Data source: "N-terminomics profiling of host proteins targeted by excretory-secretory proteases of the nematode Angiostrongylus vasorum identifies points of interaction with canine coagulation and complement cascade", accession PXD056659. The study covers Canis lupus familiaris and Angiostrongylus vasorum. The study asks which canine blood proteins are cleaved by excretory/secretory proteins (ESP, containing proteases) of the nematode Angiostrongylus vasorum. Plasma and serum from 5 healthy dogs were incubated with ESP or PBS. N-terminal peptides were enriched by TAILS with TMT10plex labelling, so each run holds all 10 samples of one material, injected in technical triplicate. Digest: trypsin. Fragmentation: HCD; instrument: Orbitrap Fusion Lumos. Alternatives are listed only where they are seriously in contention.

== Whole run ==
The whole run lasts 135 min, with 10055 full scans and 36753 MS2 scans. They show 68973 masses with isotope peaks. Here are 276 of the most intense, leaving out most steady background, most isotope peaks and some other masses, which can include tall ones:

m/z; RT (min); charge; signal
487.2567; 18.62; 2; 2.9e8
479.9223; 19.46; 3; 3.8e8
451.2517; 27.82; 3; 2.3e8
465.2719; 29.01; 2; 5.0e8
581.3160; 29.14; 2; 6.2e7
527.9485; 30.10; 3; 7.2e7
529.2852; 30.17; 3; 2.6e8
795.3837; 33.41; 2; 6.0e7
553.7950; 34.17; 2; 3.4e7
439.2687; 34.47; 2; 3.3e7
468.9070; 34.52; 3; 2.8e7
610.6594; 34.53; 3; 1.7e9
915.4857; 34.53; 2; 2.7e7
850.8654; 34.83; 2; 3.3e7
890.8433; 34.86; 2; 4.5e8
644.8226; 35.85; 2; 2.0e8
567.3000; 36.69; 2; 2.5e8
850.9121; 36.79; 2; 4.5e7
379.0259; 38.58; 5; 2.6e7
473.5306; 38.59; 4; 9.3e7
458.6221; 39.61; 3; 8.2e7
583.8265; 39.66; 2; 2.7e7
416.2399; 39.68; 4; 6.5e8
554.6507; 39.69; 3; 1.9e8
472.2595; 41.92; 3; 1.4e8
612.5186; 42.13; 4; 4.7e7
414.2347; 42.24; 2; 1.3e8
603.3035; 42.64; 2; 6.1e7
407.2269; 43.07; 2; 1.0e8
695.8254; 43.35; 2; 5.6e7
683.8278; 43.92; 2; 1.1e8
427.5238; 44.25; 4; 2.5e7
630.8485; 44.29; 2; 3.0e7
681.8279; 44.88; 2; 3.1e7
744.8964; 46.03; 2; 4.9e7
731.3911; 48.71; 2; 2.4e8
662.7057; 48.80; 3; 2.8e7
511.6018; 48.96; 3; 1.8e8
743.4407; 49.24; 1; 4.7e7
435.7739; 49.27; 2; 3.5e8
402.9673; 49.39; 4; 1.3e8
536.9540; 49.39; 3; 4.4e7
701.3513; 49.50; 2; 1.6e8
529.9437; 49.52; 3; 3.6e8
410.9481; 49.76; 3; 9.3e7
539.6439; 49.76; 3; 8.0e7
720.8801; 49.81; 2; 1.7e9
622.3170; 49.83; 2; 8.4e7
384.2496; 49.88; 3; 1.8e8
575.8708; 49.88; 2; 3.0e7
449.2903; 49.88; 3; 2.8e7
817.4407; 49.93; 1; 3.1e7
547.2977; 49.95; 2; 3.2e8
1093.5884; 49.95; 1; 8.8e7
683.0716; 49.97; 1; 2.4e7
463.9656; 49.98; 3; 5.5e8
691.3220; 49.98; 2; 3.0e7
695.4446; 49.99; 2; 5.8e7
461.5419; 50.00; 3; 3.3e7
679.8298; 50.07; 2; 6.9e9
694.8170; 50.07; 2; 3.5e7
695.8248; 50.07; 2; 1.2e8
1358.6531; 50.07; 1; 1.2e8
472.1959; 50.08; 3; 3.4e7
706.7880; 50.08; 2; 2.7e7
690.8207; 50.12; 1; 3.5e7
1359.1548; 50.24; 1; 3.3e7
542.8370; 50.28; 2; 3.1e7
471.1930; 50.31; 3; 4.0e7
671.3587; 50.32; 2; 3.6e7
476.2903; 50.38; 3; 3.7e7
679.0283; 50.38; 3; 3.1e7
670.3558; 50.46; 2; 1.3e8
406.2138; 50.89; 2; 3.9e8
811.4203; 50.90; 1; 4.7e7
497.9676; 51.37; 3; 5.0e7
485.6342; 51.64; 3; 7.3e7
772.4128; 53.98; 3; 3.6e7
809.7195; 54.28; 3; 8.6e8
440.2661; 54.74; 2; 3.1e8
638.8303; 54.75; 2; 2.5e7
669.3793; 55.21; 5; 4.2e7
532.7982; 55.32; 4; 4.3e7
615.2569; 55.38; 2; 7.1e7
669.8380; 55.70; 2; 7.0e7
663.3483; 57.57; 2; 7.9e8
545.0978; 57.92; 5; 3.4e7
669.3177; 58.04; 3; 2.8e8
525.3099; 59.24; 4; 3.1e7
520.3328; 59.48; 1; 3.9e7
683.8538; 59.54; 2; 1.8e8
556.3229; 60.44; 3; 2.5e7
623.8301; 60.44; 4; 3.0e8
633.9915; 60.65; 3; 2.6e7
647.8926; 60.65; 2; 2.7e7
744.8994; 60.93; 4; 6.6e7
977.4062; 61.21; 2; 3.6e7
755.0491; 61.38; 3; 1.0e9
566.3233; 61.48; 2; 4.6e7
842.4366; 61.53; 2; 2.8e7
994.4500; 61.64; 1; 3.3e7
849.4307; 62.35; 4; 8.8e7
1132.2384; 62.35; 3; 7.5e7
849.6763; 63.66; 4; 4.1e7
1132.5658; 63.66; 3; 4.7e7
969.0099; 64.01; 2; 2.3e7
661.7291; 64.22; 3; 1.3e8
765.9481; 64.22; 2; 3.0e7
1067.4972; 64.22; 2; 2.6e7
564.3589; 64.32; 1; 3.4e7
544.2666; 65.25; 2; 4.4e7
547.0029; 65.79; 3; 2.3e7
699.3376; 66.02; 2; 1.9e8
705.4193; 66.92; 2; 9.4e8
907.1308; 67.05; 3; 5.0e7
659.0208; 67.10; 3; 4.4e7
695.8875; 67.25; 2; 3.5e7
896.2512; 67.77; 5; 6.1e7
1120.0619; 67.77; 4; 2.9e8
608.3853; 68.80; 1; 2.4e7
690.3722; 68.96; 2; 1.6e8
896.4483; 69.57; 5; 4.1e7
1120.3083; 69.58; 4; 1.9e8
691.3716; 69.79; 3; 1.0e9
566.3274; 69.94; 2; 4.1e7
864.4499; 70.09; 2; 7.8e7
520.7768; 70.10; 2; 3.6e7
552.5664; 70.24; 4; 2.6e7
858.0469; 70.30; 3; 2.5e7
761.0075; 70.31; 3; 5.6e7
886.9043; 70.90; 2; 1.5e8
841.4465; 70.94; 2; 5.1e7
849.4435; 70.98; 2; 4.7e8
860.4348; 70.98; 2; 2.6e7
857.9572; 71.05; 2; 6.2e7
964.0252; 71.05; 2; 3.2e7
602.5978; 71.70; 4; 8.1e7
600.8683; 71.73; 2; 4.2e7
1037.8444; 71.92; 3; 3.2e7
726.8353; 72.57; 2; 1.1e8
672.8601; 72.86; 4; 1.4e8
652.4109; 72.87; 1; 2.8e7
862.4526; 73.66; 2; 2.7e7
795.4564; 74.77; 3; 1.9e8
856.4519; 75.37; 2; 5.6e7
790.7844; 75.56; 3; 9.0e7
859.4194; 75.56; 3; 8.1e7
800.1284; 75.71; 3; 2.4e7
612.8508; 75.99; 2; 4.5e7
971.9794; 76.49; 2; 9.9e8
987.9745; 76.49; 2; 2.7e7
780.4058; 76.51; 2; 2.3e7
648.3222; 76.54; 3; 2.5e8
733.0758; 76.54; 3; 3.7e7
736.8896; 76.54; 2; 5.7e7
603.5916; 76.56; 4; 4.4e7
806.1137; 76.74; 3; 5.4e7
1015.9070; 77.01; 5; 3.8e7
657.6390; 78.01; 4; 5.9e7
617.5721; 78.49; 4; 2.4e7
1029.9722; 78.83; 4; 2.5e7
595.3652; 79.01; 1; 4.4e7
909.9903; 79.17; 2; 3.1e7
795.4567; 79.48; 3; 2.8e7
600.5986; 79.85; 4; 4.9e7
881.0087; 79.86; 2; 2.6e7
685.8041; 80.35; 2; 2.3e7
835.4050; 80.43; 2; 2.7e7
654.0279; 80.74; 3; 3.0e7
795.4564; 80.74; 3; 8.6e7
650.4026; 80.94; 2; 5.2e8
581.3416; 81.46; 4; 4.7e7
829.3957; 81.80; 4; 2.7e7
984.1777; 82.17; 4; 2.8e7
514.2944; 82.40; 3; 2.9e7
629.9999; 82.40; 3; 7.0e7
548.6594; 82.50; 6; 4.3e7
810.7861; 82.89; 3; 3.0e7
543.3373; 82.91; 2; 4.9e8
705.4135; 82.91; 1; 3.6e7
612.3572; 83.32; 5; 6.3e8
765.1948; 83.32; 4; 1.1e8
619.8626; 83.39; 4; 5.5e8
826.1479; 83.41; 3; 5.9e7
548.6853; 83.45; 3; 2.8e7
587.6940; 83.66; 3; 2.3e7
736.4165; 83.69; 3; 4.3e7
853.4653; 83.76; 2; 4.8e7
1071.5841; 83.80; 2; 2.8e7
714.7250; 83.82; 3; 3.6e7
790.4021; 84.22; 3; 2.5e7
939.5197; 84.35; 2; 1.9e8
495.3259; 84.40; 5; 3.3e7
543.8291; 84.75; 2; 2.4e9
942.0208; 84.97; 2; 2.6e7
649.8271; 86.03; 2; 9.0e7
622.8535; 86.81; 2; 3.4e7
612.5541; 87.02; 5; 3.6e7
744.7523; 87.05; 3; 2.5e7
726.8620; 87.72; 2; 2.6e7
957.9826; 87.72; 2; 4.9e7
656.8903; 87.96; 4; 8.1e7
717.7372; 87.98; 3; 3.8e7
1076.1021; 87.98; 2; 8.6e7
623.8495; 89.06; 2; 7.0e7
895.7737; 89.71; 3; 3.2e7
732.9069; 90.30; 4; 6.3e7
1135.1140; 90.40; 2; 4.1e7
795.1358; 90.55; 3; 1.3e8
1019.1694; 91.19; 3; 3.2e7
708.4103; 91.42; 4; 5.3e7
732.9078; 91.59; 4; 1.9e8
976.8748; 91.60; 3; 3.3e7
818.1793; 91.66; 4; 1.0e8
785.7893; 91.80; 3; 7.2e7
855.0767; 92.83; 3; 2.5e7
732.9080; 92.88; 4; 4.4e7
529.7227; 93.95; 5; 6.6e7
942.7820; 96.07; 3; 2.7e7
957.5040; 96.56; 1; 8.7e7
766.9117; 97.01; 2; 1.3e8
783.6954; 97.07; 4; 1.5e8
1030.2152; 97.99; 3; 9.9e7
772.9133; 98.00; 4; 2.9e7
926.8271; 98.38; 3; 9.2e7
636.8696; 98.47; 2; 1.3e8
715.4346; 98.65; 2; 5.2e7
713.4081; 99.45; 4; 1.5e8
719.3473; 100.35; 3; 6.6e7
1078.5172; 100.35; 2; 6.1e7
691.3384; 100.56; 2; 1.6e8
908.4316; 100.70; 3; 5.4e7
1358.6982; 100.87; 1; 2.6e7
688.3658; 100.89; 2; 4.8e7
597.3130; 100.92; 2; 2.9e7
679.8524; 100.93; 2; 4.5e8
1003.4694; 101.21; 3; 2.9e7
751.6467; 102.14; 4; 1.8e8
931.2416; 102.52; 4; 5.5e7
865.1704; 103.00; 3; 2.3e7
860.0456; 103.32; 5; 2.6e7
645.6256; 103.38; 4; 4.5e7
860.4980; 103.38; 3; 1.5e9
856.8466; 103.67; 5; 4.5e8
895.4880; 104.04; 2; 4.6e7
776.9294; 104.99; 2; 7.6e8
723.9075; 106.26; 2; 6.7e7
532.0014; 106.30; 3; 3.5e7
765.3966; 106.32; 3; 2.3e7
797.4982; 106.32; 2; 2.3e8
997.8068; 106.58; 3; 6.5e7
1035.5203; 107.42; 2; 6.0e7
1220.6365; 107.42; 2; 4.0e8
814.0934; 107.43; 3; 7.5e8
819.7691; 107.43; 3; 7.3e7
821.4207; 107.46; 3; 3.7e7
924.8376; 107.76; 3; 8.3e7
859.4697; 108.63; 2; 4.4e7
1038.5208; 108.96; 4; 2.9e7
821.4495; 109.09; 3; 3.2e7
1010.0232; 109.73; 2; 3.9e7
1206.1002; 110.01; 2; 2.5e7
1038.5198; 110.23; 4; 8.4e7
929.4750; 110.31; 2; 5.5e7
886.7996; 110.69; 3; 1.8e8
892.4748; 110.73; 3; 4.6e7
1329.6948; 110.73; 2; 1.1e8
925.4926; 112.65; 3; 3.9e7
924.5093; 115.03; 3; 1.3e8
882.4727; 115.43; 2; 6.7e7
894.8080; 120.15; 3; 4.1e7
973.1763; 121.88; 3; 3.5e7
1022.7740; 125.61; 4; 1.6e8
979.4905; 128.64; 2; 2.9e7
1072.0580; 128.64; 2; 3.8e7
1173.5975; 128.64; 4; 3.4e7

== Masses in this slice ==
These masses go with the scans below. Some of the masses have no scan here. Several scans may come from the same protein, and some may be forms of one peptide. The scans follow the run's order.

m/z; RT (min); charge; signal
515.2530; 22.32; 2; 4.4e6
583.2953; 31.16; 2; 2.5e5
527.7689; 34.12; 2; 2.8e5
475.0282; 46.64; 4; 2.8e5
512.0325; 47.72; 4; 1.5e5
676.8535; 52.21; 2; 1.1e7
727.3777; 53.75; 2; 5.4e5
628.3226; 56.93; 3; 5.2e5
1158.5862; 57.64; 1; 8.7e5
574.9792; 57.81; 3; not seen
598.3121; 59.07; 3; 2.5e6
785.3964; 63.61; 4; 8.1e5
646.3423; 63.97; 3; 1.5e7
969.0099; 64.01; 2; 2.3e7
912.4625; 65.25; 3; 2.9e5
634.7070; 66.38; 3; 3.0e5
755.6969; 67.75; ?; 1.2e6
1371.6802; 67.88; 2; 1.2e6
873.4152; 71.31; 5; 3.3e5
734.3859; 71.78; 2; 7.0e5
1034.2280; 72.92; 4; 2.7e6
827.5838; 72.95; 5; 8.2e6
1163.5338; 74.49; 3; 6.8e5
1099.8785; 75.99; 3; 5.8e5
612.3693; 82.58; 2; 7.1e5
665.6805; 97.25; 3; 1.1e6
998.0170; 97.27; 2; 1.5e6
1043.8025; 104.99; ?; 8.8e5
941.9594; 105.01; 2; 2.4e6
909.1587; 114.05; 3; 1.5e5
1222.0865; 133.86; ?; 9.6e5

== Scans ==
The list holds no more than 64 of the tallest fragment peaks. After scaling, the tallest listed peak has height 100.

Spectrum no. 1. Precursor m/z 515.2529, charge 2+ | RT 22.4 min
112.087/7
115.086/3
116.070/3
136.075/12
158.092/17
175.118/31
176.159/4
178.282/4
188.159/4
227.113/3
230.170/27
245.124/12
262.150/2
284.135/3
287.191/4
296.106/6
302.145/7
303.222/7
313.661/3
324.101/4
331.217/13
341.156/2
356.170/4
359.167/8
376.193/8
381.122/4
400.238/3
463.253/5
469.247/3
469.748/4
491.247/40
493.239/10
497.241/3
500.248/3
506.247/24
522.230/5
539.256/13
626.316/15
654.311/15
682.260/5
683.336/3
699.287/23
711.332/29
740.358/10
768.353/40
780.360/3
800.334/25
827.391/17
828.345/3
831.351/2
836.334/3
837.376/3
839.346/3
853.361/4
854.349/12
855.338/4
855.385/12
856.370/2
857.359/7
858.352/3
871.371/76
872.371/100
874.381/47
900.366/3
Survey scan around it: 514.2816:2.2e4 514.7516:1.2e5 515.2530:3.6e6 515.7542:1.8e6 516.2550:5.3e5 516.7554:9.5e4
Peptide call: [TMT6plex]-TC[Carbamidomethyl]YGGSR
Conf.: very strong, 99%
Also possible: none close
Explained peaks: 112.087 -> imm R-NH3; 136.075 -> imm Y; 158.092 -> y1-NH3; 175.118 -> y1; 230.170 -> tag ion; 245.124 -> y2-NH3; 262.150 -> y2; 296.106 -> int C[Carbamidomethyl]Y-CO; 302.145 -> y3-NH3; 303.222 -> a1; 324.101 -> int C[Carbamidomethyl]Y; 331.217 -> b1; 359.167 -> y4-NH3; 376.193 -> y4; 381.122 -> int C[Carbamidomethyl]YG; 463.253 -> a2; 491.247 -> b2; 506.247 -> precursor-H2O++; 522.230 -> y5-NH3; 539.256 -> y5; 626.316 -> a3; 654.311 -> b3; 682.260 -> y6-NH3; 683.336 -> a4; 699.287 -> y6; 711.332 -> b4; 740.358 -> a5; 768.353 -> b5; 827.391 -> a6; 837.376 -> b6-H2O; 855.385 -> b6

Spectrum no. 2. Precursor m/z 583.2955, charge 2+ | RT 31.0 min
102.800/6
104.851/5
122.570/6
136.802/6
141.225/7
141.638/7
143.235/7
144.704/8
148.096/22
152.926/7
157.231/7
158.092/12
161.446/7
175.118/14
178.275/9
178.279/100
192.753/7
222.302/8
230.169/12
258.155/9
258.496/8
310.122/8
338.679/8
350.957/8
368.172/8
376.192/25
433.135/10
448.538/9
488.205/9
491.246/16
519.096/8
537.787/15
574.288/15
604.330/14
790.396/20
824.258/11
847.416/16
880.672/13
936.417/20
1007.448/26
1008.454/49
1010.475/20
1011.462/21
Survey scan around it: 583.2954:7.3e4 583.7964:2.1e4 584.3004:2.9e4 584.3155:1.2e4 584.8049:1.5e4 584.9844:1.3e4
Peptide call: [TMT6plex]-TC[Carbamidomethyl]LGEGSGR
Conf.: very strong, 98%
Also possible: none close
Explained peaks: 158.092 -> y1-NH3; 175.118 -> y1; 230.169 -> tag ion; 376.192 -> y4; 488.205 -> y5-NH3; 491.246 -> b2; 574.288 -> precursor-H2O++; 604.330 -> b3; 790.396 -> b5; 847.416 -> b6

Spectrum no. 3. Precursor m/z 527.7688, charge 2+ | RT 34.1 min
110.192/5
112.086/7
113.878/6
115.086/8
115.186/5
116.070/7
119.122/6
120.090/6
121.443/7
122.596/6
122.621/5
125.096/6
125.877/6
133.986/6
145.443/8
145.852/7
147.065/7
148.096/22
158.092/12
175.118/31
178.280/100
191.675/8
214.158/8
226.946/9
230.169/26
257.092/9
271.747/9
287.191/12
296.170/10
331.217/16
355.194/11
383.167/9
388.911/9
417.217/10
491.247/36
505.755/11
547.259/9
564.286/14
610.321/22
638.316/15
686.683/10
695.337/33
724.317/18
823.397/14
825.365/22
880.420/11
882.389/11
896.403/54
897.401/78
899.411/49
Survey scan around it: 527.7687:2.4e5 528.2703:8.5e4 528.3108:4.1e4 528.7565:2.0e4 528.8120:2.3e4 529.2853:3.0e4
Peptide call: [TMT6plex]-TC[Carbamidomethyl]FGQGR
Conf.: very strong, 99%
Also possible: none close
Explained peaks: 112.086 -> imm R-NH3; 158.092 -> y1-NH3; 175.118 -> y1; 230.169 -> tag ion; 331.217 -> b1; 417.217 -> y4; 491.247 -> b2; 547.259 -> y5-NH3; 564.286 -> y5; 610.321 -> a3; 638.316 -> b3; 695.337 -> b4; 724.317 -> y6; 823.397 -> b5; 880.420 -> b6

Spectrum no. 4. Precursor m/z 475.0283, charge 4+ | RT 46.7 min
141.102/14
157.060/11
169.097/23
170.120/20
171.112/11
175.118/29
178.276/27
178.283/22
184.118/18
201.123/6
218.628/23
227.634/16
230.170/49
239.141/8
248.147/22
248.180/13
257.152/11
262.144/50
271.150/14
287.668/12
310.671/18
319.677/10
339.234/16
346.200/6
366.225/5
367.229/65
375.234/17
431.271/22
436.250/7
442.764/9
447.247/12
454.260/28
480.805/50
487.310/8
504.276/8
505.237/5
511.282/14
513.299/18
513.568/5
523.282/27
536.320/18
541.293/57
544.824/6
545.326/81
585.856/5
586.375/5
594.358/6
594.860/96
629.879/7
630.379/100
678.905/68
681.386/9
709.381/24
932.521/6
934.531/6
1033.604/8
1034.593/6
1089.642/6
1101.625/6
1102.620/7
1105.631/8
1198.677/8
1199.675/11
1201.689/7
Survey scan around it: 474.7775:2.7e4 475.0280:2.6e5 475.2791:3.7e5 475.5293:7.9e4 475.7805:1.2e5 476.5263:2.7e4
Peptide call: [TMT6plex]-HSSPAVEVK[TMT6plex]ETVR
Conf.: very strong, 99%
Also possible: none close
Explained peaks: 141.102 -> int PA-CO; 169.097 -> int PA; 171.112 -> int AV; 175.118 -> y1; 184.118 -> b1++; 201.123 -> int TV; 218.628 -> b2-H2O++; 227.634 -> b2++; 230.170 -> tag ion; 262.144 -> b3-H2O++; 271.150 -> b3++; 310.671 -> b4-H2O++; 319.677 -> b4++; 339.234 -> a1; 367.229 -> b1; 375.234 -> y3; 431.271 -> y5++; 436.250 -> b2-H2O; 454.260 -> b2; 480.805 -> y6++; 487.310 -> int K[TMT6plex]E; 504.276 -> y4; 513.299 -> a3; 523.282 -> b3-H2O; 536.320 -> y7-H2O++; 541.293 -> b3; 545.326 -> y7++; 585.856 -> y8-H2O++; 586.375 -> int EVK[TMT6plex]; 594.860 -> y8++; 630.379 -> y9++; 678.905 -> y10++; 681.386 -> a5; 709.381 -> b5; 1089.642 -> y7

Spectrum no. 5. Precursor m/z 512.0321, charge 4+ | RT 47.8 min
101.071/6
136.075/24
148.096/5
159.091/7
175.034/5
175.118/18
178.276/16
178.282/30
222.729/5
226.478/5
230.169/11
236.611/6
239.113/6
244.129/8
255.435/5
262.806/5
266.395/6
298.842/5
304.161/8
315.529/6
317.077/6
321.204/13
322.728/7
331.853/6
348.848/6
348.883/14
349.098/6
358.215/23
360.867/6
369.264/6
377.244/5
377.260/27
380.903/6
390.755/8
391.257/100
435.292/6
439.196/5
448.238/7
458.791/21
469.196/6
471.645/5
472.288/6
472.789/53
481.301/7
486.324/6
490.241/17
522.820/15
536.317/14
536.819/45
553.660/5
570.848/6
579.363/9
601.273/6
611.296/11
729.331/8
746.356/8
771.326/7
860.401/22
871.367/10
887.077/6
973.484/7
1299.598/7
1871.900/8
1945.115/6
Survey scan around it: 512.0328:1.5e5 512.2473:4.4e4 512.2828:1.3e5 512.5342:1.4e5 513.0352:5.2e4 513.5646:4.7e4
Peptide call: [TMT6plex]-GK[TMT6plex]HYQINQQWER
Conf.: very strong, 99%
Also possible: none close
Explained peaks: 101.071 -> imm Q; 136.075 -> imm Y; 159.091 -> imm W; 175.118 -> y1; 230.169 -> tag ion; 304.161 -> y2; 315.529 -> b4+++; 322.728 -> b2++; 358.215 -> b5+++; 391.257 -> b3++; 472.789 -> b4++; 490.241 -> y3; 536.819 -> b5++; 601.273 -> y4-NH3; 729.331 -> y5-NH3; 746.356 -> y5; 860.401 -> y6; 973.484 -> y7

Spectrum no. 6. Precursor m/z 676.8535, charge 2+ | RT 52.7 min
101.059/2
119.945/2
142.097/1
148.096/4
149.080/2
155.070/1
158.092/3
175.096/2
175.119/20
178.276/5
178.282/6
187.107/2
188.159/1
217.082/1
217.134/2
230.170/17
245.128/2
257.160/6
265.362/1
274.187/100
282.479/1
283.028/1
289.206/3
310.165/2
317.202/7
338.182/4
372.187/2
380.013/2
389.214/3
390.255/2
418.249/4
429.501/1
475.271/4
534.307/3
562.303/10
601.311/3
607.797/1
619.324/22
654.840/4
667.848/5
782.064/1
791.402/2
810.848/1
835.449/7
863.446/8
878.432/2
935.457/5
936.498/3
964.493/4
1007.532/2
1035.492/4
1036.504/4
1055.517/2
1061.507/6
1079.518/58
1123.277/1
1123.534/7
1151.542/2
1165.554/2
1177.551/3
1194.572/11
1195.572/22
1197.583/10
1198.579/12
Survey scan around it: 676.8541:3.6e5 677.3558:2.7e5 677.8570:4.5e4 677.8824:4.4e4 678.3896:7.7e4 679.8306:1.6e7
Peptide call: [TMT6plex]-STGSGPFTDVR
Conf.: very strong, 99%
Also possible: none close
Explained peaks: 158.092 -> y1-NH3; 175.119 -> y1; 217.082 -> int TD; 217.134 -> int PF-CO; 230.170 -> tag ion; 245.128 -> int PF; 257.160 -> y2-NH3; 274.187 -> y2; 289.206 -> a1; 310.165 -> y5-H2O++; 317.202 -> b1; 372.187 -> y3-NH3; 389.214 -> y3; 390.255 -> a2; 418.249 -> b2; 475.271 -> b3; 534.307 -> a4; 562.303 -> b4; 601.311 -> b5-H2O; 619.324 -> b5; 667.848 -> precursor-H2O++; 791.402 -> y7; 835.449 -> a7; 863.446 -> b7; 878.432 -> y8; 935.457 -> y9; 936.498 -> a8; 964.493 -> b8; 1036.504 -> y10; 1061.507 -> b9-H2O; 1079.518 -> b9

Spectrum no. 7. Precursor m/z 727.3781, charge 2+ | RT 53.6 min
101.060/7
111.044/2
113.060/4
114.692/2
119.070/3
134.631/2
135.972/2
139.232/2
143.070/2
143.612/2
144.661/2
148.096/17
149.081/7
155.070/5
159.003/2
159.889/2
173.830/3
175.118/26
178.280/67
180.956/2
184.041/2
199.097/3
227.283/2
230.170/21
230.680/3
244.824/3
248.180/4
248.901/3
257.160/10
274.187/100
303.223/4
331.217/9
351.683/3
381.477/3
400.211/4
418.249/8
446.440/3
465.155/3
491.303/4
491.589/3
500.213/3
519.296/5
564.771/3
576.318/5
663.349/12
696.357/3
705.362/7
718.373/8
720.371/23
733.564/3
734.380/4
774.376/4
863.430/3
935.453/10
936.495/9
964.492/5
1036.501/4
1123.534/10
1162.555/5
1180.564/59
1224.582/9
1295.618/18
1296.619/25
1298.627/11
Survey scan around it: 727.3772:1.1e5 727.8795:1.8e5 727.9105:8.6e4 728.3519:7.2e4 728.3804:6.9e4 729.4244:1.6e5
Relative to scan 6, this peptide measures about 101.05 Da heavier. Recurring here: that scan's y1, y2, y9 and y10. Shifted by that mass: scan 6's b1 to 418.249 (b2 here), b2 to 519.296 (b3 here), b3 to 576.318 (b4 here), b4 to 663.349 (b5 here), b5 to 720.371 (b6 here).
Peptide call: [TMT6plex]-TSTGSGPFTDVR
Conf.: very strong, 99%
Also possible: none close
Explained peaks: 175.118 -> y1; 230.170 -> tag ion; 257.160 -> y2-NH3; 274.187 -> y2; 303.223 -> a1; 331.217 -> b1; 418.249 -> b2; 491.303 -> a3; 519.296 -> b3; 576.318 -> b4; 663.349 -> b5; 718.373 -> precursor-H2O++; 720.371 -> b6; 734.380 -> y6; 774.376 -> y7-NH3; 935.453 -> y9; 936.495 -> a8; 964.492 -> b8; 1036.501 -> y10; 1123.534 -> y11; 1162.555 -> b10-H2O; 1180.564 -> b10

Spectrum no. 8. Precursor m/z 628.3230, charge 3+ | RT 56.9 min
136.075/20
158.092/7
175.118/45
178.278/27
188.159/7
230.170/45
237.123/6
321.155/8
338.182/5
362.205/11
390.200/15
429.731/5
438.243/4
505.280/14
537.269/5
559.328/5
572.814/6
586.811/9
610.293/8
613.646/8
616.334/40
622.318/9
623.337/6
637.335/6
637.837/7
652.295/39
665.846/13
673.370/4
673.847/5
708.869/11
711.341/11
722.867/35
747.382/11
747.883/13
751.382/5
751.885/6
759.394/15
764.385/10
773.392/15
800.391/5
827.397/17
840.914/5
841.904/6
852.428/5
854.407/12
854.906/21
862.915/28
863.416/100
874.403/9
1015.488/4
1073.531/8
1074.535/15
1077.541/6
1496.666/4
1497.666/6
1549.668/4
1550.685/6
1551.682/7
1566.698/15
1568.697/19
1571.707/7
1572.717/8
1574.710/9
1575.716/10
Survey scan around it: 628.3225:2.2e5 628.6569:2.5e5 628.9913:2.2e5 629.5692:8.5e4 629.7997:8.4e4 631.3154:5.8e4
Peptide call: [TMT6plex]-C[Carbamidomethyl]FDK[TMT6plex]YTGNTYR
Conf.: very strong, 99%
Also possible: none close
Explained peaks: 136.075 -> imm Y; 158.092 -> y1-NH3; 175.118 -> y1; 230.170 -> tag ion; 321.155 -> y2-NH3; 338.182 -> y2; 362.205 -> a1; 390.200 -> b1; 505.280 -> b4++; 537.269 -> b2; 586.811 -> b5++; 610.293 -> y5; 616.334 -> y8++; 622.318 -> precursor-H2O+++; 637.335 -> b6++; 637.837 -> b6++ M+1; 652.295 -> b3; 665.846 -> b7++; 673.847 -> y9++; 711.341 -> y6; 722.867 -> b8++; 747.382 -> y10++; 747.883 -> y10++ M+1; 764.385 -> b9-H2O++; 773.392 -> b9++; 874.403 -> y7

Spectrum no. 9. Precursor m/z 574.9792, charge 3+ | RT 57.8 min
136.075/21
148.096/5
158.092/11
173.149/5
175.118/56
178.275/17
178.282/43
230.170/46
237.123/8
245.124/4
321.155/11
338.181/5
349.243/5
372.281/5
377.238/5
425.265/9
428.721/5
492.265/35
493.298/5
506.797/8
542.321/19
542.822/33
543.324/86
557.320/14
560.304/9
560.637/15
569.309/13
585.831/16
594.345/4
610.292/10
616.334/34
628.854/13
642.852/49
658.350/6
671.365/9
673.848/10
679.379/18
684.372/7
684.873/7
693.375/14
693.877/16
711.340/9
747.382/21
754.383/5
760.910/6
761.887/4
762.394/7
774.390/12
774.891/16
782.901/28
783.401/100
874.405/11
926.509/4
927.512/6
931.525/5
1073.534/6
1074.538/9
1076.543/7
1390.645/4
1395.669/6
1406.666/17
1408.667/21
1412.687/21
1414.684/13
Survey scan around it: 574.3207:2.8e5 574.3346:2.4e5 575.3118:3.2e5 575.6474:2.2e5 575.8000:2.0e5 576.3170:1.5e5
Compared with scan 8, the neutral mass is about 160.03 Da lighter. The peaks in common include scan 8's y1, y2, y5, y6, y7, y8++ and y9++. Shifted by that mass, divided by the ion's charge: scan 8's b2 to 377.238 (b1 here), b3 to 492.265 (b2 here), b4++ to 425.265 (b3++ here), b5++ to 506.797 (b4++ here), b6++ to 557.320 (b5++ here).
Peptide call: [TMT6plex]-FDK[TMT6plex]YTGNTYR
Conf.: very strong, 99%
Also possible: none close
Explained peaks: 136.075 -> imm Y; 158.092 -> y1-NH3; 175.118 -> y1; 230.170 -> tag ion; 321.155 -> y2-NH3; 338.181 -> y2; 349.243 -> a1; 377.238 -> b1; 425.265 -> b3++; 492.265 -> b2; 506.797 -> b4++; 557.320 -> b5++; 585.831 -> b6++; 610.292 -> y5; 616.334 -> y8++; 642.852 -> b7++; 673.848 -> y9++; 684.372 -> b8-H2O++; 684.873 -> b8-H2O++ M+1; 693.375 -> b8++; 693.877 -> b8++ M+1; 711.340 -> y6; 874.405 -> y7

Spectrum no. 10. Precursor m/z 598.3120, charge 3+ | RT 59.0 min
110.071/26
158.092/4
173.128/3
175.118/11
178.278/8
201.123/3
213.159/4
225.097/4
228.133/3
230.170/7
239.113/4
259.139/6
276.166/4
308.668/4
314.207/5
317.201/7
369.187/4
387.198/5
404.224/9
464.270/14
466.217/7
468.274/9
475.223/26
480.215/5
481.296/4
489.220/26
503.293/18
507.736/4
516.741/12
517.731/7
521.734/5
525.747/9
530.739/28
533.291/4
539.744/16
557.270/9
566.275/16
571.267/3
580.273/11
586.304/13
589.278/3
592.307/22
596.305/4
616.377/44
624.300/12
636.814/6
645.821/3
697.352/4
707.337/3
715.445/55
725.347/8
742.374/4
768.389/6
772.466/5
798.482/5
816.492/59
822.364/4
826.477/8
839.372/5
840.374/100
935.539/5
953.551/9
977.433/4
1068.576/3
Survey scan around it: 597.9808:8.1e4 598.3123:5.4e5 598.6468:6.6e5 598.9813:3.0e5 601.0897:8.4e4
Peptide call: [TMT6plex]-SFC[Carbamidomethyl]TDHTVLVQTR
Conf.: very strong, 99%
Also possible: none close
Explained peaks: 110.071 -> imm H; 158.092 -> y1-NH3; 173.128 -> int TV-CO; 175.118 -> y1; 201.123 -> int TV; 213.159 -> int VL; 228.133 -> int VQ; 230.170 -> tag ion; 239.113 -> int HT; 259.139 -> y2-NH3; 276.166 -> y2; 314.207 -> int TVL; 317.201 -> b1; 387.198 -> y3-NH3; 404.224 -> y3; 464.270 -> b2; 468.274 -> y8-H2O++; 480.215 -> b6-H2O++; 489.220 -> b6++; 503.293 -> y4; 530.739 -> b7-H2O++; 539.744 -> b7++; 580.273 -> b8-H2O++; 589.278 -> b8++; 592.307 -> precursor-H2O+++; 596.305 -> a3; 616.377 -> y5; 624.300 -> b3; 636.814 -> b9-H2O++; 645.821 -> b9++; 697.352 -> a4; 707.337 -> b4-H2O; 715.445 -> y6; 725.347 -> b4; 798.482 -> y7-H2O; 816.492 -> y7; 822.364 -> b5-H2O; 840.374 -> b5; 935.539 -> y8-H2O; 953.551 -> y8; 977.433 -> b6; 1068.576 -> y9

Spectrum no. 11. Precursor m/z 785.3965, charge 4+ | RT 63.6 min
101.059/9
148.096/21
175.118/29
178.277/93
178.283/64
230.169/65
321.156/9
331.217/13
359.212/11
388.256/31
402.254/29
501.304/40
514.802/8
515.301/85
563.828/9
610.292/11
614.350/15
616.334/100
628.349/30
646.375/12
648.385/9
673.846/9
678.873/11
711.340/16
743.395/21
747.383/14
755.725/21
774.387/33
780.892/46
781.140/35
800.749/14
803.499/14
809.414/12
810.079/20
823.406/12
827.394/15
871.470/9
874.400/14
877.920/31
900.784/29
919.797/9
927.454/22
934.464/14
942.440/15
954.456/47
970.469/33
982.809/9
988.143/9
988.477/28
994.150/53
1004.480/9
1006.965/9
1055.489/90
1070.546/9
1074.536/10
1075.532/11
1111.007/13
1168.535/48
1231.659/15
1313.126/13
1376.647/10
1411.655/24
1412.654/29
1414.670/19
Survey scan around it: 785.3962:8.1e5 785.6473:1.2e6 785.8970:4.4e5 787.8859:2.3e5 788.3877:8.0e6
Relative to scan 8, this peptide measures about 1255.61 Da heavier. Shared peaks include that scan's y1, y5, y6, y7, y8++, y9++ and y10++.
Peptide call: [TMT6plex]-ESK[TMT6plex]PEPEETC[Carbamidomethyl]FDK[TMT6plex]YTGNTYR
Conf.: very strong, 99%
Also possible: none close
Explained peaks: 175.118 -> y1; 230.169 -> tag ion; 321.156 -> y2-NH3; 331.217 -> a1; 359.212 -> b1; 402.254 -> b3++; 515.301 -> b5++; 563.828 -> b6++; 610.292 -> y5; 616.334 -> y8++; 628.349 -> b7++; 673.846 -> y9++; 711.340 -> y6; 743.395 -> b9++; 747.383 -> y10++; 755.725 -> b13+++; 780.892 -> precursor-H2O++++; 781.140 -> precursor-NH3++++; 803.499 -> b3; 810.079 -> b14+++; 823.406 -> b10++; 827.394 -> y11++; 874.400 -> y7; 877.920 -> y12++; 900.784 -> b17+++; 927.454 -> y19+++; 934.464 -> b18+++; 942.440 -> y13++; 954.456 -> b12++; 1006.965 -> y14++; 1055.489 -> y15++; 1111.007 -> y16-H2O++; 1168.535 -> y17++; 1231.659 -> y8

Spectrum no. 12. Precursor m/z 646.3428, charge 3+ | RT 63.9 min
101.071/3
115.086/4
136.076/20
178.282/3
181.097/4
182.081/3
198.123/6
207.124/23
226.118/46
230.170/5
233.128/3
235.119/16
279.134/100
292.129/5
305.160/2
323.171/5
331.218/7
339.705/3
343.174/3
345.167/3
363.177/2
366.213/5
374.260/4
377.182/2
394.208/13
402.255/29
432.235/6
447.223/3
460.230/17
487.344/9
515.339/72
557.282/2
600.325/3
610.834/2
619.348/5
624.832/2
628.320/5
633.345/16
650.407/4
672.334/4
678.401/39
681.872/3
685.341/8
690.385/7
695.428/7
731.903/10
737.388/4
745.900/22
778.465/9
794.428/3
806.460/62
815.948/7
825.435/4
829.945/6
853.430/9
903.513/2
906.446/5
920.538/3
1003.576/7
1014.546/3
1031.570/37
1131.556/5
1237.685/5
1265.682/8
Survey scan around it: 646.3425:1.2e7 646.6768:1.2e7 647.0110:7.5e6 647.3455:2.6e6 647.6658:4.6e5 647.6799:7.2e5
Peptide call: [TMT6plex]-TAIYQPQPHPQPAPY
Conf.: very strong, 99%
Also possible: none close
Explained peaks: 101.071 -> imm Q; 136.076 -> imm Y; 182.081 -> y1; 198.123 -> int QP-CO; 207.124 -> int PH-CO; 226.118 -> int QP; 230.170 -> tag ion; 235.119 -> int PH; 279.134 -> y2; 292.129 -> int YQ; 323.171 -> int PQP; 331.218 -> b1; 363.177 -> int QPH; 374.260 -> a2; 394.208 -> int PQPA; 402.255 -> b2; 447.223 -> y4; 460.230 -> int PQPH; 487.344 -> a3; 515.339 -> b3; 557.282 -> int PQPHP; 624.832 -> b9-NH3++; 628.320 -> int PHPQPA; 633.345 -> b9++; 650.407 -> a4; 672.334 -> y6; 678.401 -> b4; 681.872 -> b10++; 685.341 -> int PQPHPQ; 737.388 -> b11-NH3++; 745.900 -> b11++; 778.465 -> a5; 794.428 -> b12++; 806.460 -> b5; 829.945 -> b13++; 903.513 -> b6; 906.446 -> y8; 1003.576 -> a7; 1014.546 -> b7-NH3; 1031.570 -> b7; 1131.556 -> y10; 1237.685 -> a9; 1265.682 -> b9

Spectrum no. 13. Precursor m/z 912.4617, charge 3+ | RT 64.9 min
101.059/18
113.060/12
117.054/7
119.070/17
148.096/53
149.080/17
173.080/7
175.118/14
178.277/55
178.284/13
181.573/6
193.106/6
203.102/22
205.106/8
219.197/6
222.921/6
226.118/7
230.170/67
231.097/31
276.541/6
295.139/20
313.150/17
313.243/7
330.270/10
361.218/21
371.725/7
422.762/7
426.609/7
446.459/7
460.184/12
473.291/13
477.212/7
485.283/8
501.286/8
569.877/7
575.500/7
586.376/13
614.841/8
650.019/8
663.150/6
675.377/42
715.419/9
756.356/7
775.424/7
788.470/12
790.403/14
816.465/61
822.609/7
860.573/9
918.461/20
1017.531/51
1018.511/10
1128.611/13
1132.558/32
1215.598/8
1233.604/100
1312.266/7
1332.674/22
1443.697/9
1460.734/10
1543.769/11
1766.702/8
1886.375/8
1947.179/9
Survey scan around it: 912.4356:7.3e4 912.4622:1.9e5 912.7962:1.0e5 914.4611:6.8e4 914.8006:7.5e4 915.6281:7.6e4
Peptide call: TEIDK[TMT6plex]PSQM[Oxidation]QVTDVQDNSISVR
Conf.: very strong, 99%
Also possible: none close
Explained peaks: 175.118 -> y1; 203.102 -> a2; 230.170 -> tag ion; 231.097 -> b2; 295.139 -> int PSQ-H2O; 313.150 -> int PSQ; 361.218 -> y3; 460.184 -> int PSQM[Oxidation]; 473.291 -> int DK[TMT6plex]; 586.376 -> int IDK[TMT6plex]; 675.377 -> y6; 715.419 -> int EIDK[TMT6plex]; 788.470 -> a5; 790.403 -> y7; 816.465 -> b5; 918.461 -> y8; 1017.531 -> y9; 1128.611 -> b8; 1132.558 -> y10; 1215.598 -> y11-H2O; 1233.604 -> y11; 1332.674 -> y12; 1443.697 -> y13-NH3; 1460.734 -> y13; 1543.769 -> y14-CH4SO

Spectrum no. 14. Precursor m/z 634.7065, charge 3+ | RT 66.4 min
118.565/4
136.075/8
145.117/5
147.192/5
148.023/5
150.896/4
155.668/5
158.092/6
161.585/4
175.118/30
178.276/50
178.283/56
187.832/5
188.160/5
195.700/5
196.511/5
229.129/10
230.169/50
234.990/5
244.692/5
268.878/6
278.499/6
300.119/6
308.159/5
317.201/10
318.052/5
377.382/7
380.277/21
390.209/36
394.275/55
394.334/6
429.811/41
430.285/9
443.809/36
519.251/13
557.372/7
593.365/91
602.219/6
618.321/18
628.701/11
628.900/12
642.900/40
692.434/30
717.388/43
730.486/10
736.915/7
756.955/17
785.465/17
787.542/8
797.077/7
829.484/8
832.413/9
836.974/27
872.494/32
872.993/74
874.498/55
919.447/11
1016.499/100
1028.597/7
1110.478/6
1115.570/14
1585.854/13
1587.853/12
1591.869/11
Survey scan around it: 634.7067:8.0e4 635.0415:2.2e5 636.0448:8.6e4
Peptide call: [TMT6plex]-SLK[TMT6plex]VPSDVVEGSAR
Conf.: very strong, 99%
Also possible: none close
Explained peaks: 158.092 -> y1-NH3; 175.118 -> y1; 229.129 -> y2-NH3; 230.169 -> tag ion; 300.119 -> int PSD; 317.201 -> b1; 390.209 -> y4; 394.275 -> b3++; 430.285 -> b2; 443.809 -> b4++; 519.251 -> y5; 593.365 -> b7++; 618.321 -> y6; 628.701 -> precursor-H2O+++; 642.900 -> b8++; 692.434 -> b9++; 717.388 -> y7; 736.915 -> y12++; 756.955 -> b10++; 785.465 -> b11++; 787.542 -> b3; 832.413 -> y8; 919.447 -> y9; 1016.499 -> y10; 1115.570 -> y11

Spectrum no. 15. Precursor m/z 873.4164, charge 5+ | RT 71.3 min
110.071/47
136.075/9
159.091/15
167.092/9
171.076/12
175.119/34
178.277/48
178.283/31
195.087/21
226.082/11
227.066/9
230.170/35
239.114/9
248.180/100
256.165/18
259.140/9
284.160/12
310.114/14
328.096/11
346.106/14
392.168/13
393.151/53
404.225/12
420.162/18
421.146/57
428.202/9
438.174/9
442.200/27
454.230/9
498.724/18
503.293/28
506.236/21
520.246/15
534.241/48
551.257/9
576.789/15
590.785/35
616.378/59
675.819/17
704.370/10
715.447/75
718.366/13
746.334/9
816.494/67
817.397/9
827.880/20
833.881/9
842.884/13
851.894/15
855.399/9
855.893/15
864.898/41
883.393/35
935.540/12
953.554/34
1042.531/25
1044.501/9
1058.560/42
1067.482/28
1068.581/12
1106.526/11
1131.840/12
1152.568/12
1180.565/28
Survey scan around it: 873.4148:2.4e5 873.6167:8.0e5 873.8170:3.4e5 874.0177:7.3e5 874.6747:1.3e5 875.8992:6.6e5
Against scan 10, the neutral mass is about 2570.13 Da heavier. Shared peaks include scan 10's y1, y3, y4, y5, y6, y7, y8 and y9.
Peptide call: [TMT6plex]-QDGHLWC[Carbamidomethyl]STTSNYEQDQK[TMT6plex]YSFC[Carbamidomethyl]TDHTVLVQTR
Conf.: strong, 90%
Also possible: none close
Explained peaks: 110.071 -> imm H; 136.075 -> imm Y; 159.091 -> imm W; 175.119 -> y1; 230.170 -> tag ion; 259.140 -> y2-NH3; 310.114 -> int DGH; 404.225 -> y3; 503.293 -> y4; 616.378 -> y5; 715.447 -> y6; 816.494 -> y7; 855.399 -> y14-NH3++; 855.893 -> y14-NH3++ M+1; 935.540 -> y8-H2O; 953.554 -> y8; 1068.581 -> y9

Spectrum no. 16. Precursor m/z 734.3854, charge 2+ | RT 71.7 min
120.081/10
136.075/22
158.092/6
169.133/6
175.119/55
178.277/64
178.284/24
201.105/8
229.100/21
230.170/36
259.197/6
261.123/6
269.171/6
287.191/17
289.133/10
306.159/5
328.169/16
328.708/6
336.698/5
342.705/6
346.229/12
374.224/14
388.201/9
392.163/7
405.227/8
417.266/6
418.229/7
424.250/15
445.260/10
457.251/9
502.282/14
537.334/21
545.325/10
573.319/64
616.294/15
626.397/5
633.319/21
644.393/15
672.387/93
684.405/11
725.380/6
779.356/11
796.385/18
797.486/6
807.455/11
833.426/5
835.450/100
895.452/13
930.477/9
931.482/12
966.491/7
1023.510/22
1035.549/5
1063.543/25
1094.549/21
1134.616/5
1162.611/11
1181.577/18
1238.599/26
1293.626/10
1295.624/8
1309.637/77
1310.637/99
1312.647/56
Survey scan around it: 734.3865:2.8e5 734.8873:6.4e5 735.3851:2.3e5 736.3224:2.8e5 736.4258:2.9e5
Peptide call: [TMT6plex]-GSAGAVYPMVMR
Conf.: very strong, 99%
Also possible: none close
Explained peaks: 136.075 -> imm Y; 158.092 -> y1-NH3; 175.119 -> y1; 201.105 -> int PM-CO; 229.100 -> int PM; 230.170 -> tag ion; 259.197 -> a1; 261.123 -> int YP; 287.191 -> b1; 289.133 -> y2-NH3; 306.159 -> y2; 328.169 -> int PMV; 346.229 -> a2; 374.224 -> b2; 388.201 -> y3-NH3; 392.163 -> int YPM; 405.227 -> y3; 417.266 -> a3; 445.260 -> b3; 502.282 -> b4; 545.325 -> a5; 573.319 -> b5; 616.294 -> y5-NH3; 633.319 -> y5; 644.393 -> a6; 672.387 -> b6; 725.380 -> precursor-H2O++; 779.356 -> y6-NH3; 796.385 -> y6; 807.455 -> a7; 835.450 -> b7; 895.452 -> y7; 966.491 -> y8; 1023.510 -> y9; 1035.549 -> a9; 1063.543 -> b9; 1094.549 -> y10; 1134.616 -> a10; 1162.611 -> b10; 1181.577 -> y11

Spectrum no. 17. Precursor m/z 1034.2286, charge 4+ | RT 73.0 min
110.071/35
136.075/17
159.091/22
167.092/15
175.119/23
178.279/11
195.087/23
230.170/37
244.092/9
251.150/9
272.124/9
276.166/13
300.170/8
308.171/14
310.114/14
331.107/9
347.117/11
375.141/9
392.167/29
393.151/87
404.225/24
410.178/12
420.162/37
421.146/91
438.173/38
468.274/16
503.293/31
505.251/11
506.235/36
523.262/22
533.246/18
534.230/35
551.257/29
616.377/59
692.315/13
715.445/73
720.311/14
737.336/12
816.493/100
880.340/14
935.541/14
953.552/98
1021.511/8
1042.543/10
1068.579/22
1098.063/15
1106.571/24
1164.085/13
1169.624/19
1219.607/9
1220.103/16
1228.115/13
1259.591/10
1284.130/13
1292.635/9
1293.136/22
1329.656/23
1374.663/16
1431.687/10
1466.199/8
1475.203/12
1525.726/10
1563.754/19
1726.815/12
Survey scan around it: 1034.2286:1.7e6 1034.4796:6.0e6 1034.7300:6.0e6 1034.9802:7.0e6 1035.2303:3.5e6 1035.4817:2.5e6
Relative to scan 15, the neutral mass is about 229.16 Da lighter. Recurring here: scan 15's y1, y3, y4, y5, y6, y7, y8 and y9.
Peptide call: QDGHLWC[Carbamidomethyl]STTSNYEQDQK[TMT6plex]YSFC[Carbamidomethyl]TDHTVLVQTR
Conf.: very strong, 99%
Also possible: none close
Explained peaks: 110.071 -> imm H; 136.075 -> imm Y; 159.091 -> imm W; 167.092 -> int GH-CO; 175.119 -> y1; 195.087 -> int GH; 230.170 -> tag ion; 244.092 -> b2; 251.150 -> int HL; 276.166 -> y2; 300.170 -> int LW; 308.171 -> int GHL; 310.114 -> int DGH; 347.117 -> int WC[Carbamidomethyl]; 404.225 -> y3; 410.178 -> a4; 420.162 -> b4-H2O; 421.146 -> b4-NH3; 438.173 -> b4; 468.274 -> y8-H2O++; 503.293 -> y4; 523.262 -> a5; 533.246 -> b5-H2O; 534.230 -> b5-NH3; 551.257 -> b5; 616.377 -> y5; 715.445 -> y6; 720.311 -> b6-NH3; 737.336 -> b6; 816.493 -> y7; 880.340 -> b7-NH3; 935.541 -> y8-H2O; 953.552 -> y8; 1042.543 -> y15++; 1068.579 -> y9; 1098.063 -> y16-NH3++; 1106.571 -> y16++; 1164.085 -> y17++; 1169.624 -> y10; 1219.607 -> y18-NH3++; 1220.103 -> y18-NH3++ M+1; 1228.115 -> y18++; 1284.130 -> y19-NH3++; 1292.635 -> y19++; 1293.136 -> y19++ M+1; 1329.656 -> y11; 1466.199 -> y22-NH3++; 1563.754 -> y13; 1726.815 -> y14

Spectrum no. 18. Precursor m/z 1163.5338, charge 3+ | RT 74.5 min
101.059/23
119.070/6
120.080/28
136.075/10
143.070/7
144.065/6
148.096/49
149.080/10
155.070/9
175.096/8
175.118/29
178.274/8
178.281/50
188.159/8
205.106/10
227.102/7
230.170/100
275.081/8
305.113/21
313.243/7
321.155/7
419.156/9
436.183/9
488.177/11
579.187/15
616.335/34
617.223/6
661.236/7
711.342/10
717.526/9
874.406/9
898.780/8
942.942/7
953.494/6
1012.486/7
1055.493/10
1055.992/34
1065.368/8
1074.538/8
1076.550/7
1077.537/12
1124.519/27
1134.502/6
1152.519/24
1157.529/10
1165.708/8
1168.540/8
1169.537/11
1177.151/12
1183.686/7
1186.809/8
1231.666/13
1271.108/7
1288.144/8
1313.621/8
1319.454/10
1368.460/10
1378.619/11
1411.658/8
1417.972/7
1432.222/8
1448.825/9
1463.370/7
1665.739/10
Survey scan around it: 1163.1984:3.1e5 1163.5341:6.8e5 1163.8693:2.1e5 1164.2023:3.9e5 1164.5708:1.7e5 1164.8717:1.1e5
Peptide call: [TMT6plex]-GFNC[Carbamidomethyl]ESK[Succinyl]PEPEETC[Carbamidomethyl]FDK[TMT6plex]YTGNTYR picked at isotope +1
Conf.: weak, 40%
Also possible: none close
Explained peaks: 120.080 -> imm F; 136.075 -> imm Y; 175.118 -> y1; 230.170 -> tag ion; 321.155 -> y2-NH3; 436.183 -> int YTGN; 616.335 -> y8++; 617.223 -> int PEETC[Carbamidomethyl]; 711.342 -> y6; 874.406 -> y7; 1055.493 -> y15++; 1055.992 -> y15++ M+1; 1124.519 -> a7; 1134.502 -> b7-H2O; 1152.519 -> b7; 1157.529 -> precursor-NH3+++; 1168.540 -> y17++; 1231.666 -> y8; 1378.619 -> b9

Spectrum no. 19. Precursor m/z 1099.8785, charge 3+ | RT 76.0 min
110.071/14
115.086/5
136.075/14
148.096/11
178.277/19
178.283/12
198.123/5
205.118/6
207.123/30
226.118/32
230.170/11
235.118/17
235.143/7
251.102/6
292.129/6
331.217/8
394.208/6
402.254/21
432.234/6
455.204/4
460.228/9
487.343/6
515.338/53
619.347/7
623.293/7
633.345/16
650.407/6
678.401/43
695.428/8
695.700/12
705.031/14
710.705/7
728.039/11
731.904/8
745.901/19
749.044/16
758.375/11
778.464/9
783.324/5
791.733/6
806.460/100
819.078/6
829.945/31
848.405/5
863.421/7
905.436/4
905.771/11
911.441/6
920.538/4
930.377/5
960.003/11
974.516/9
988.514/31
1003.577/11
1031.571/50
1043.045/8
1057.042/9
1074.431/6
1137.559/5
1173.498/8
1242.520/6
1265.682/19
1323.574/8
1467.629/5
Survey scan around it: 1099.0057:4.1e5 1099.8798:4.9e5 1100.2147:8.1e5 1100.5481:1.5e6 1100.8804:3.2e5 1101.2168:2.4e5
Against scan 12, this peptide measures about 1360.61 Da heavier. The peaks in common include that scan's b3, b4, b5, b7, b9, b9++, b11++ and b13++.
Peptide call: [TMT6plex]-TAIYQPQPHPQPAPYGHC[Carbamidomethyl]VTDSGVVYSV
Conf.: strong, 90%
Also possible: none close
Explained peaks: 110.071 -> imm H; 136.075 -> imm Y; 198.123 -> int QP-CO; 205.118 -> y2; 207.123 -> int PH-CO; 226.118 -> int QP; 230.170 -> tag ion; 235.118 -> int PH; 251.102 -> int YS; 292.129 -> int YQ; 331.217 -> b1; 394.208 -> int PQPA; 402.254 -> b2; 455.204 -> int PYGH; 460.228 -> int PQPH; 487.343 -> a3; 515.338 -> b3; 623.293 -> int PAPYGH; 633.345 -> b9++; 650.407 -> a4; 678.401 -> b4; 745.901 -> b11++; 778.464 -> a5; 806.460 -> b5; 829.945 -> b13++; 960.003 -> b15++; 988.514 -> b16++; 1003.577 -> a7; 1031.571 -> b7; 1057.042 -> b17++; 1265.682 -> b9

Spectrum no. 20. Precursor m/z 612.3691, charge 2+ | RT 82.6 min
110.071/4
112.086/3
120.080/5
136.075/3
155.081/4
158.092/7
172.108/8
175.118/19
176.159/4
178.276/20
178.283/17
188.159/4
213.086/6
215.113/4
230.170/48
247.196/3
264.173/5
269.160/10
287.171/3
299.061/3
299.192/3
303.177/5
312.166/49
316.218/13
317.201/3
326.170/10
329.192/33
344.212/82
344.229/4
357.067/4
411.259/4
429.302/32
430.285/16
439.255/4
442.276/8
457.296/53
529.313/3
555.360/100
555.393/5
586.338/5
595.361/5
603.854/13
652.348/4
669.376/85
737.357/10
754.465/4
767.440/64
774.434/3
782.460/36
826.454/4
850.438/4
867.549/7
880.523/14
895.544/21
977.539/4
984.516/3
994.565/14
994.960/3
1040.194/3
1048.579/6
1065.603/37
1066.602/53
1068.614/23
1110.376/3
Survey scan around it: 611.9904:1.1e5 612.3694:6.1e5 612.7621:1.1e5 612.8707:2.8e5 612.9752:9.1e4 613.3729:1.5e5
Peptide call: [TMT6plex]-NIPDLLPGR
Conf.: very strong, 99%
Also possible: none close
Explained peaks: 112.086 -> imm R-NH3; 155.081 -> int PG; 158.092 -> y1-NH3; 175.118 -> y1; 213.086 -> int PD; 215.113 -> y2-NH3; 230.170 -> tag ion; 312.166 -> y3-NH3; 316.218 -> a1; 326.170 -> int IPD; 329.192 -> y3; 344.212 -> b1; 429.302 -> a2; 439.255 -> int IPDL; 442.276 -> y4; 457.296 -> b2; 555.360 -> y5; 603.854 -> precursor-NH3++; 652.348 -> b4-NH3; 669.376 -> b4; 754.465 -> a5; 767.440 -> y7; 782.460 -> b5; 867.549 -> a6; 880.523 -> y8; 895.544 -> b6

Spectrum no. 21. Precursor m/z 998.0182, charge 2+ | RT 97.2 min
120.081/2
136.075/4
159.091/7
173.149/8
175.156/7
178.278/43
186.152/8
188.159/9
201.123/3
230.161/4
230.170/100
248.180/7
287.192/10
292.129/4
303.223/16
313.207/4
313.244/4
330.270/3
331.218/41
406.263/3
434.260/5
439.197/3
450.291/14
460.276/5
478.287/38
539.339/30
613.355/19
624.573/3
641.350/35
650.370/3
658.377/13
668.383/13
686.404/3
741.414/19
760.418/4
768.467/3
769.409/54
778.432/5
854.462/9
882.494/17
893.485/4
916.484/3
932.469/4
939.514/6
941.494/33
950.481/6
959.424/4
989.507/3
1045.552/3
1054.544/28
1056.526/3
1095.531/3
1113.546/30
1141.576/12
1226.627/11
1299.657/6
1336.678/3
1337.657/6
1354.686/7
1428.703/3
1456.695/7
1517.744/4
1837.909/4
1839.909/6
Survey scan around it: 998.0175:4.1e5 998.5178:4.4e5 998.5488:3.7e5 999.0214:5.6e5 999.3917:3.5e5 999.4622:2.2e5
Peptide call: [TMT6plex]-TFYQIGDSWEK[TMT6plex]Y
Conf.: very strong, 99%
Also possible: none close
Explained peaks: 120.081 -> imm F; 136.075 -> imm Y; 159.091 -> imm W; 230.170 -> tag ion; 292.129 -> int YQ; 303.223 -> a1; 331.218 -> b1; 439.197 -> int FYQ; 450.291 -> a2; 460.276 -> b2-H2O; 478.287 -> b2; 539.339 -> y2; 613.355 -> a3; 641.350 -> b3; 650.370 -> y3-H2O; 668.383 -> y3; 741.414 -> a4; 760.418 -> int SWEK[TMT6plex]; 769.409 -> b4; 854.462 -> y4; 882.494 -> b5; 939.514 -> b6; 941.494 -> y5; 989.507 -> precursor-NH3++; 1054.544 -> b7; 1056.526 -> y6; 1095.531 -> y7-H2O; 1113.546 -> y7; 1141.576 -> b8; 1226.627 -> y8; 1336.678 -> y9-H2O; 1337.657 -> y9-NH3; 1354.686 -> y9; 1428.703 -> a10; 1456.695 -> b10; 1517.744 -> y10

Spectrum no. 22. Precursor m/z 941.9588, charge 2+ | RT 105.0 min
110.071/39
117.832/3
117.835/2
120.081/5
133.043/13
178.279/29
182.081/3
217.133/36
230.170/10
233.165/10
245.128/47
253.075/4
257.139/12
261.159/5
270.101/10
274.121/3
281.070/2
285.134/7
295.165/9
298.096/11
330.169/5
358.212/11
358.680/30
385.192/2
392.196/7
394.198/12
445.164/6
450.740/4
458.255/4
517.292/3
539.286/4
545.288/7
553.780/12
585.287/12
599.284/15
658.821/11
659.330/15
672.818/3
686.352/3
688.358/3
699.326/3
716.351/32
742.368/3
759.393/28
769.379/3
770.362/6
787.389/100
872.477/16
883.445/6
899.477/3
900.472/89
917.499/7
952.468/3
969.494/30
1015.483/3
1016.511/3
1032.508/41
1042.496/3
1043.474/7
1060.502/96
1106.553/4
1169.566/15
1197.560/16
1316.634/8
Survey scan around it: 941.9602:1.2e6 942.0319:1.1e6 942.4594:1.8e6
Peptide call: [TMT6plex]-GGNSNGALC[Carbamidomethyl]HFPFLY
Conf.: very strong, 99%
Also possible: none close
Explained peaks: 110.071 -> imm H; 120.081 -> imm F; 133.043 -> imm C(cam); 182.081 -> y1; 217.133 -> int FP-CO; 230.170 -> tag ion; 233.165 -> int FL-CO; 245.128 -> int FP; 257.139 -> int HF-CO; 261.159 -> int FL; 270.101 -> int C[Carbamidomethyl]H-CO; 274.121 -> int LC[Carbamidomethyl]; 285.134 -> int HF; 295.165 -> y2; 298.096 -> int C[Carbamidomethyl]H; 358.212 -> int PFL; 392.196 -> int FPF; 445.164 -> int C[Carbamidomethyl]HF; 458.255 -> b3; 517.292 -> a4; 539.286 -> y4; 545.288 -> b4; 599.284 -> b10++; 659.330 -> b5; 672.818 -> b11++; 686.352 -> y5; 688.358 -> a6; 699.326 -> b6-NH3; 716.351 -> b6; 759.393 -> a7; 769.379 -> b7-H2O; 770.362 -> y13++; 787.389 -> b7; 872.477 -> a8; 883.445 -> b8-NH3; 900.472 -> b8; 1032.508 -> a9; 1042.496 -> b9-H2O; 1043.474 -> b9-NH3; 1060.502 -> b9; 1169.566 -> a10; 1197.560 -> b10

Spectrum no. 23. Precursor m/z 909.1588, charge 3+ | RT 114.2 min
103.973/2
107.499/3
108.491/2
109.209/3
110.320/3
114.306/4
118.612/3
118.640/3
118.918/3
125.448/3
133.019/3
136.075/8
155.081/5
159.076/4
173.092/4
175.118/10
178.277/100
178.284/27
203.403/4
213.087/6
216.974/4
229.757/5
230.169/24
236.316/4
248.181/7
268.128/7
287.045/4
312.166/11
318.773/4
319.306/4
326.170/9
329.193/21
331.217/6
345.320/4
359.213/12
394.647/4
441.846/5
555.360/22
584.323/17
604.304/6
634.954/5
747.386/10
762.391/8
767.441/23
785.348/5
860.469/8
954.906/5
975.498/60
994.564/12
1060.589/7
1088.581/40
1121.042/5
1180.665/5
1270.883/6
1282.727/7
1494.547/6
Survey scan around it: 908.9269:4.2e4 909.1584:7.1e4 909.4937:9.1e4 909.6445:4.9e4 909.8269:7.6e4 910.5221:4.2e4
Compared with scan 20, the neutral mass is about 1501.73 Da heavier. Recurring here: that scan's y1, y3, y5 and y7.
Peptide call: [TMT6plex]-EPQYLDLPSTATSVNIPDLLPGR
Conf.: very strong, 99%
Also possible: none close
Explained peaks: 136.075 -> imm Y; 155.081 -> int PG; 173.092 -> int TA; 175.118 -> y1; 213.087 -> int PD; 230.169 -> tag ion; 312.166 -> y3-NH3; 326.170 -> int DLP; 329.193 -> y3; 331.217 -> a1; 359.213 -> b1; 555.360 -> y5; 584.323 -> b3; 747.386 -> b4; 767.441 -> y7; 860.469 -> b5; 975.498 -> b6; 994.564 -> y9; 1060.589 -> a7; 1088.581 -> b7; 1180.665 -> y11

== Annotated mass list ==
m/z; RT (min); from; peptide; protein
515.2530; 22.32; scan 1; [TMT6plex]-TC[Carbamidomethyl]YGGSR; FN1
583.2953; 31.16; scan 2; [TMT6plex]-TC[Carbamidomethyl]LGEGSGR; FN1
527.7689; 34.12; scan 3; [TMT6plex]-TC[Carbamidomethyl]FGQGR; FN1
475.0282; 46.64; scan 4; [TMT6plex]-HSSPAVEVK[TMT6plex]ETVR; Pregnancy zone protein-like (A0A8P0NTM6)
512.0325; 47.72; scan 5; [TMT6plex]-GK[TMT6plex]HYQINQQWER; FN1
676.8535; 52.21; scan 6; [TMT6plex]-STGSGPFTDVR; FN1
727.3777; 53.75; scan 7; [TMT6plex]-TSTGSGPFTDVR; FN1
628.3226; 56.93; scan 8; [TMT6plex]-C[Carbamidomethyl]FDK[TMT6plex]YTGNTYR; FN1
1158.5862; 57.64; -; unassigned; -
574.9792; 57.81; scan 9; [TMT6plex]-FDK[TMT6plex]YTGNTYR; FN1
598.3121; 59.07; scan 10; [TMT6plex]-SFC[Carbamidomethyl]TDHTVLVQTR; FN1
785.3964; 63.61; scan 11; [TMT6plex]-ESK[TMT6plex]PEPEETC[Carbamidomethyl]FDK[TMT6plex]YTGNTYR; FN1
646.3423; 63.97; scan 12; [TMT6plex]-TAIYQPQPHPQPAPY; FN1
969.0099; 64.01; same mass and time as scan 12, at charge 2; [TMT6plex]-TAIYQPQPHPQPAPY; FN1
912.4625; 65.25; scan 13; TEIDK[TMT6plex]PSQM[Oxidation]QVTDVQDNSISVR; a variant or close relative of FN1
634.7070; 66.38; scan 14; [TMT6plex]-SLK[TMT6plex]VPSDVVEGSAR; Pregnancy zone protein-like (A0A8P0NTM6)
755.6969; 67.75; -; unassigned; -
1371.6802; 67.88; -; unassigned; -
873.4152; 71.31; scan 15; [TMT6plex]-QDGHLWC[Carbamidomethyl]STTSNYEQDQK[TMT6plex]YSFC[Carbamidomethyl]TDHTVLVQTR; FN1
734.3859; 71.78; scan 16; [TMT6plex]-GSAGAVYPMVMR; Pregnancy zone protein-like (A0A8P0NTM6)
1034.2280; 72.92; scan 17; QDGHLWC[Carbamidomethyl]STTSNYEQDQK[TMT6plex]YSFC[Carbamidomethyl]TDHTVLVQTR; FN1
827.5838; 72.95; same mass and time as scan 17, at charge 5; QDGHLWC[Carbamidomethyl]STTSNYEQDQK[TMT6plex]YSFC[Carbamidomethyl]TDHTVLVQTR; FN1
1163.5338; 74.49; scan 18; [TMT6plex]-GFNC[Carbamidomethyl]ESK[Succinyl]PEPEETC[Carbamidomethyl]FDK[TMT6plex]YTGNTYR picked at isotope +1 (only a guess); FN1, if the peptide is right
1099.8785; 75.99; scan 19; [TMT6plex]-TAIYQPQPHPQPAPYGHC[Carbamidomethyl]VTDSGVVYSV; FN1
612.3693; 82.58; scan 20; [TMT6plex]-NIPDLLPGR; FN1
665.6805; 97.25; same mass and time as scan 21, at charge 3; [TMT6plex]-TFYQIGDSWEK[TMT6plex]Y; FN1
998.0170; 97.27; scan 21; [TMT6plex]-TFYQIGDSWEK[TMT6plex]Y; FN1
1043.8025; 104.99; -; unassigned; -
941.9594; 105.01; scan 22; [TMT6plex]-GGNSNGALC[Carbamidomethyl]HFPFLY; FN1
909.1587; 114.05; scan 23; [TMT6plex]-EPQYLDLPSTATSVNIPDLLPGR; FN1
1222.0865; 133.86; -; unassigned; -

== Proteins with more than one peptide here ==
- Scans 1, 2, 3, 5, 6, 7, 8, 9, 10, 11, 12, 13, 15, 17, 19, 20, 21, 22 and 23: 18 peptides of Fibronectin (FN1, Q28275, Canis lupus) or of its close relatives. Scan 18 may belong here too.
- Scans 4, 14 and 16: 3 peptides of Pregnancy zone protein-like (LOC611458, A0A8P0NTM6, Canis lupus). These scans cover residues 711-735 and 935-948 of its 1478 residues.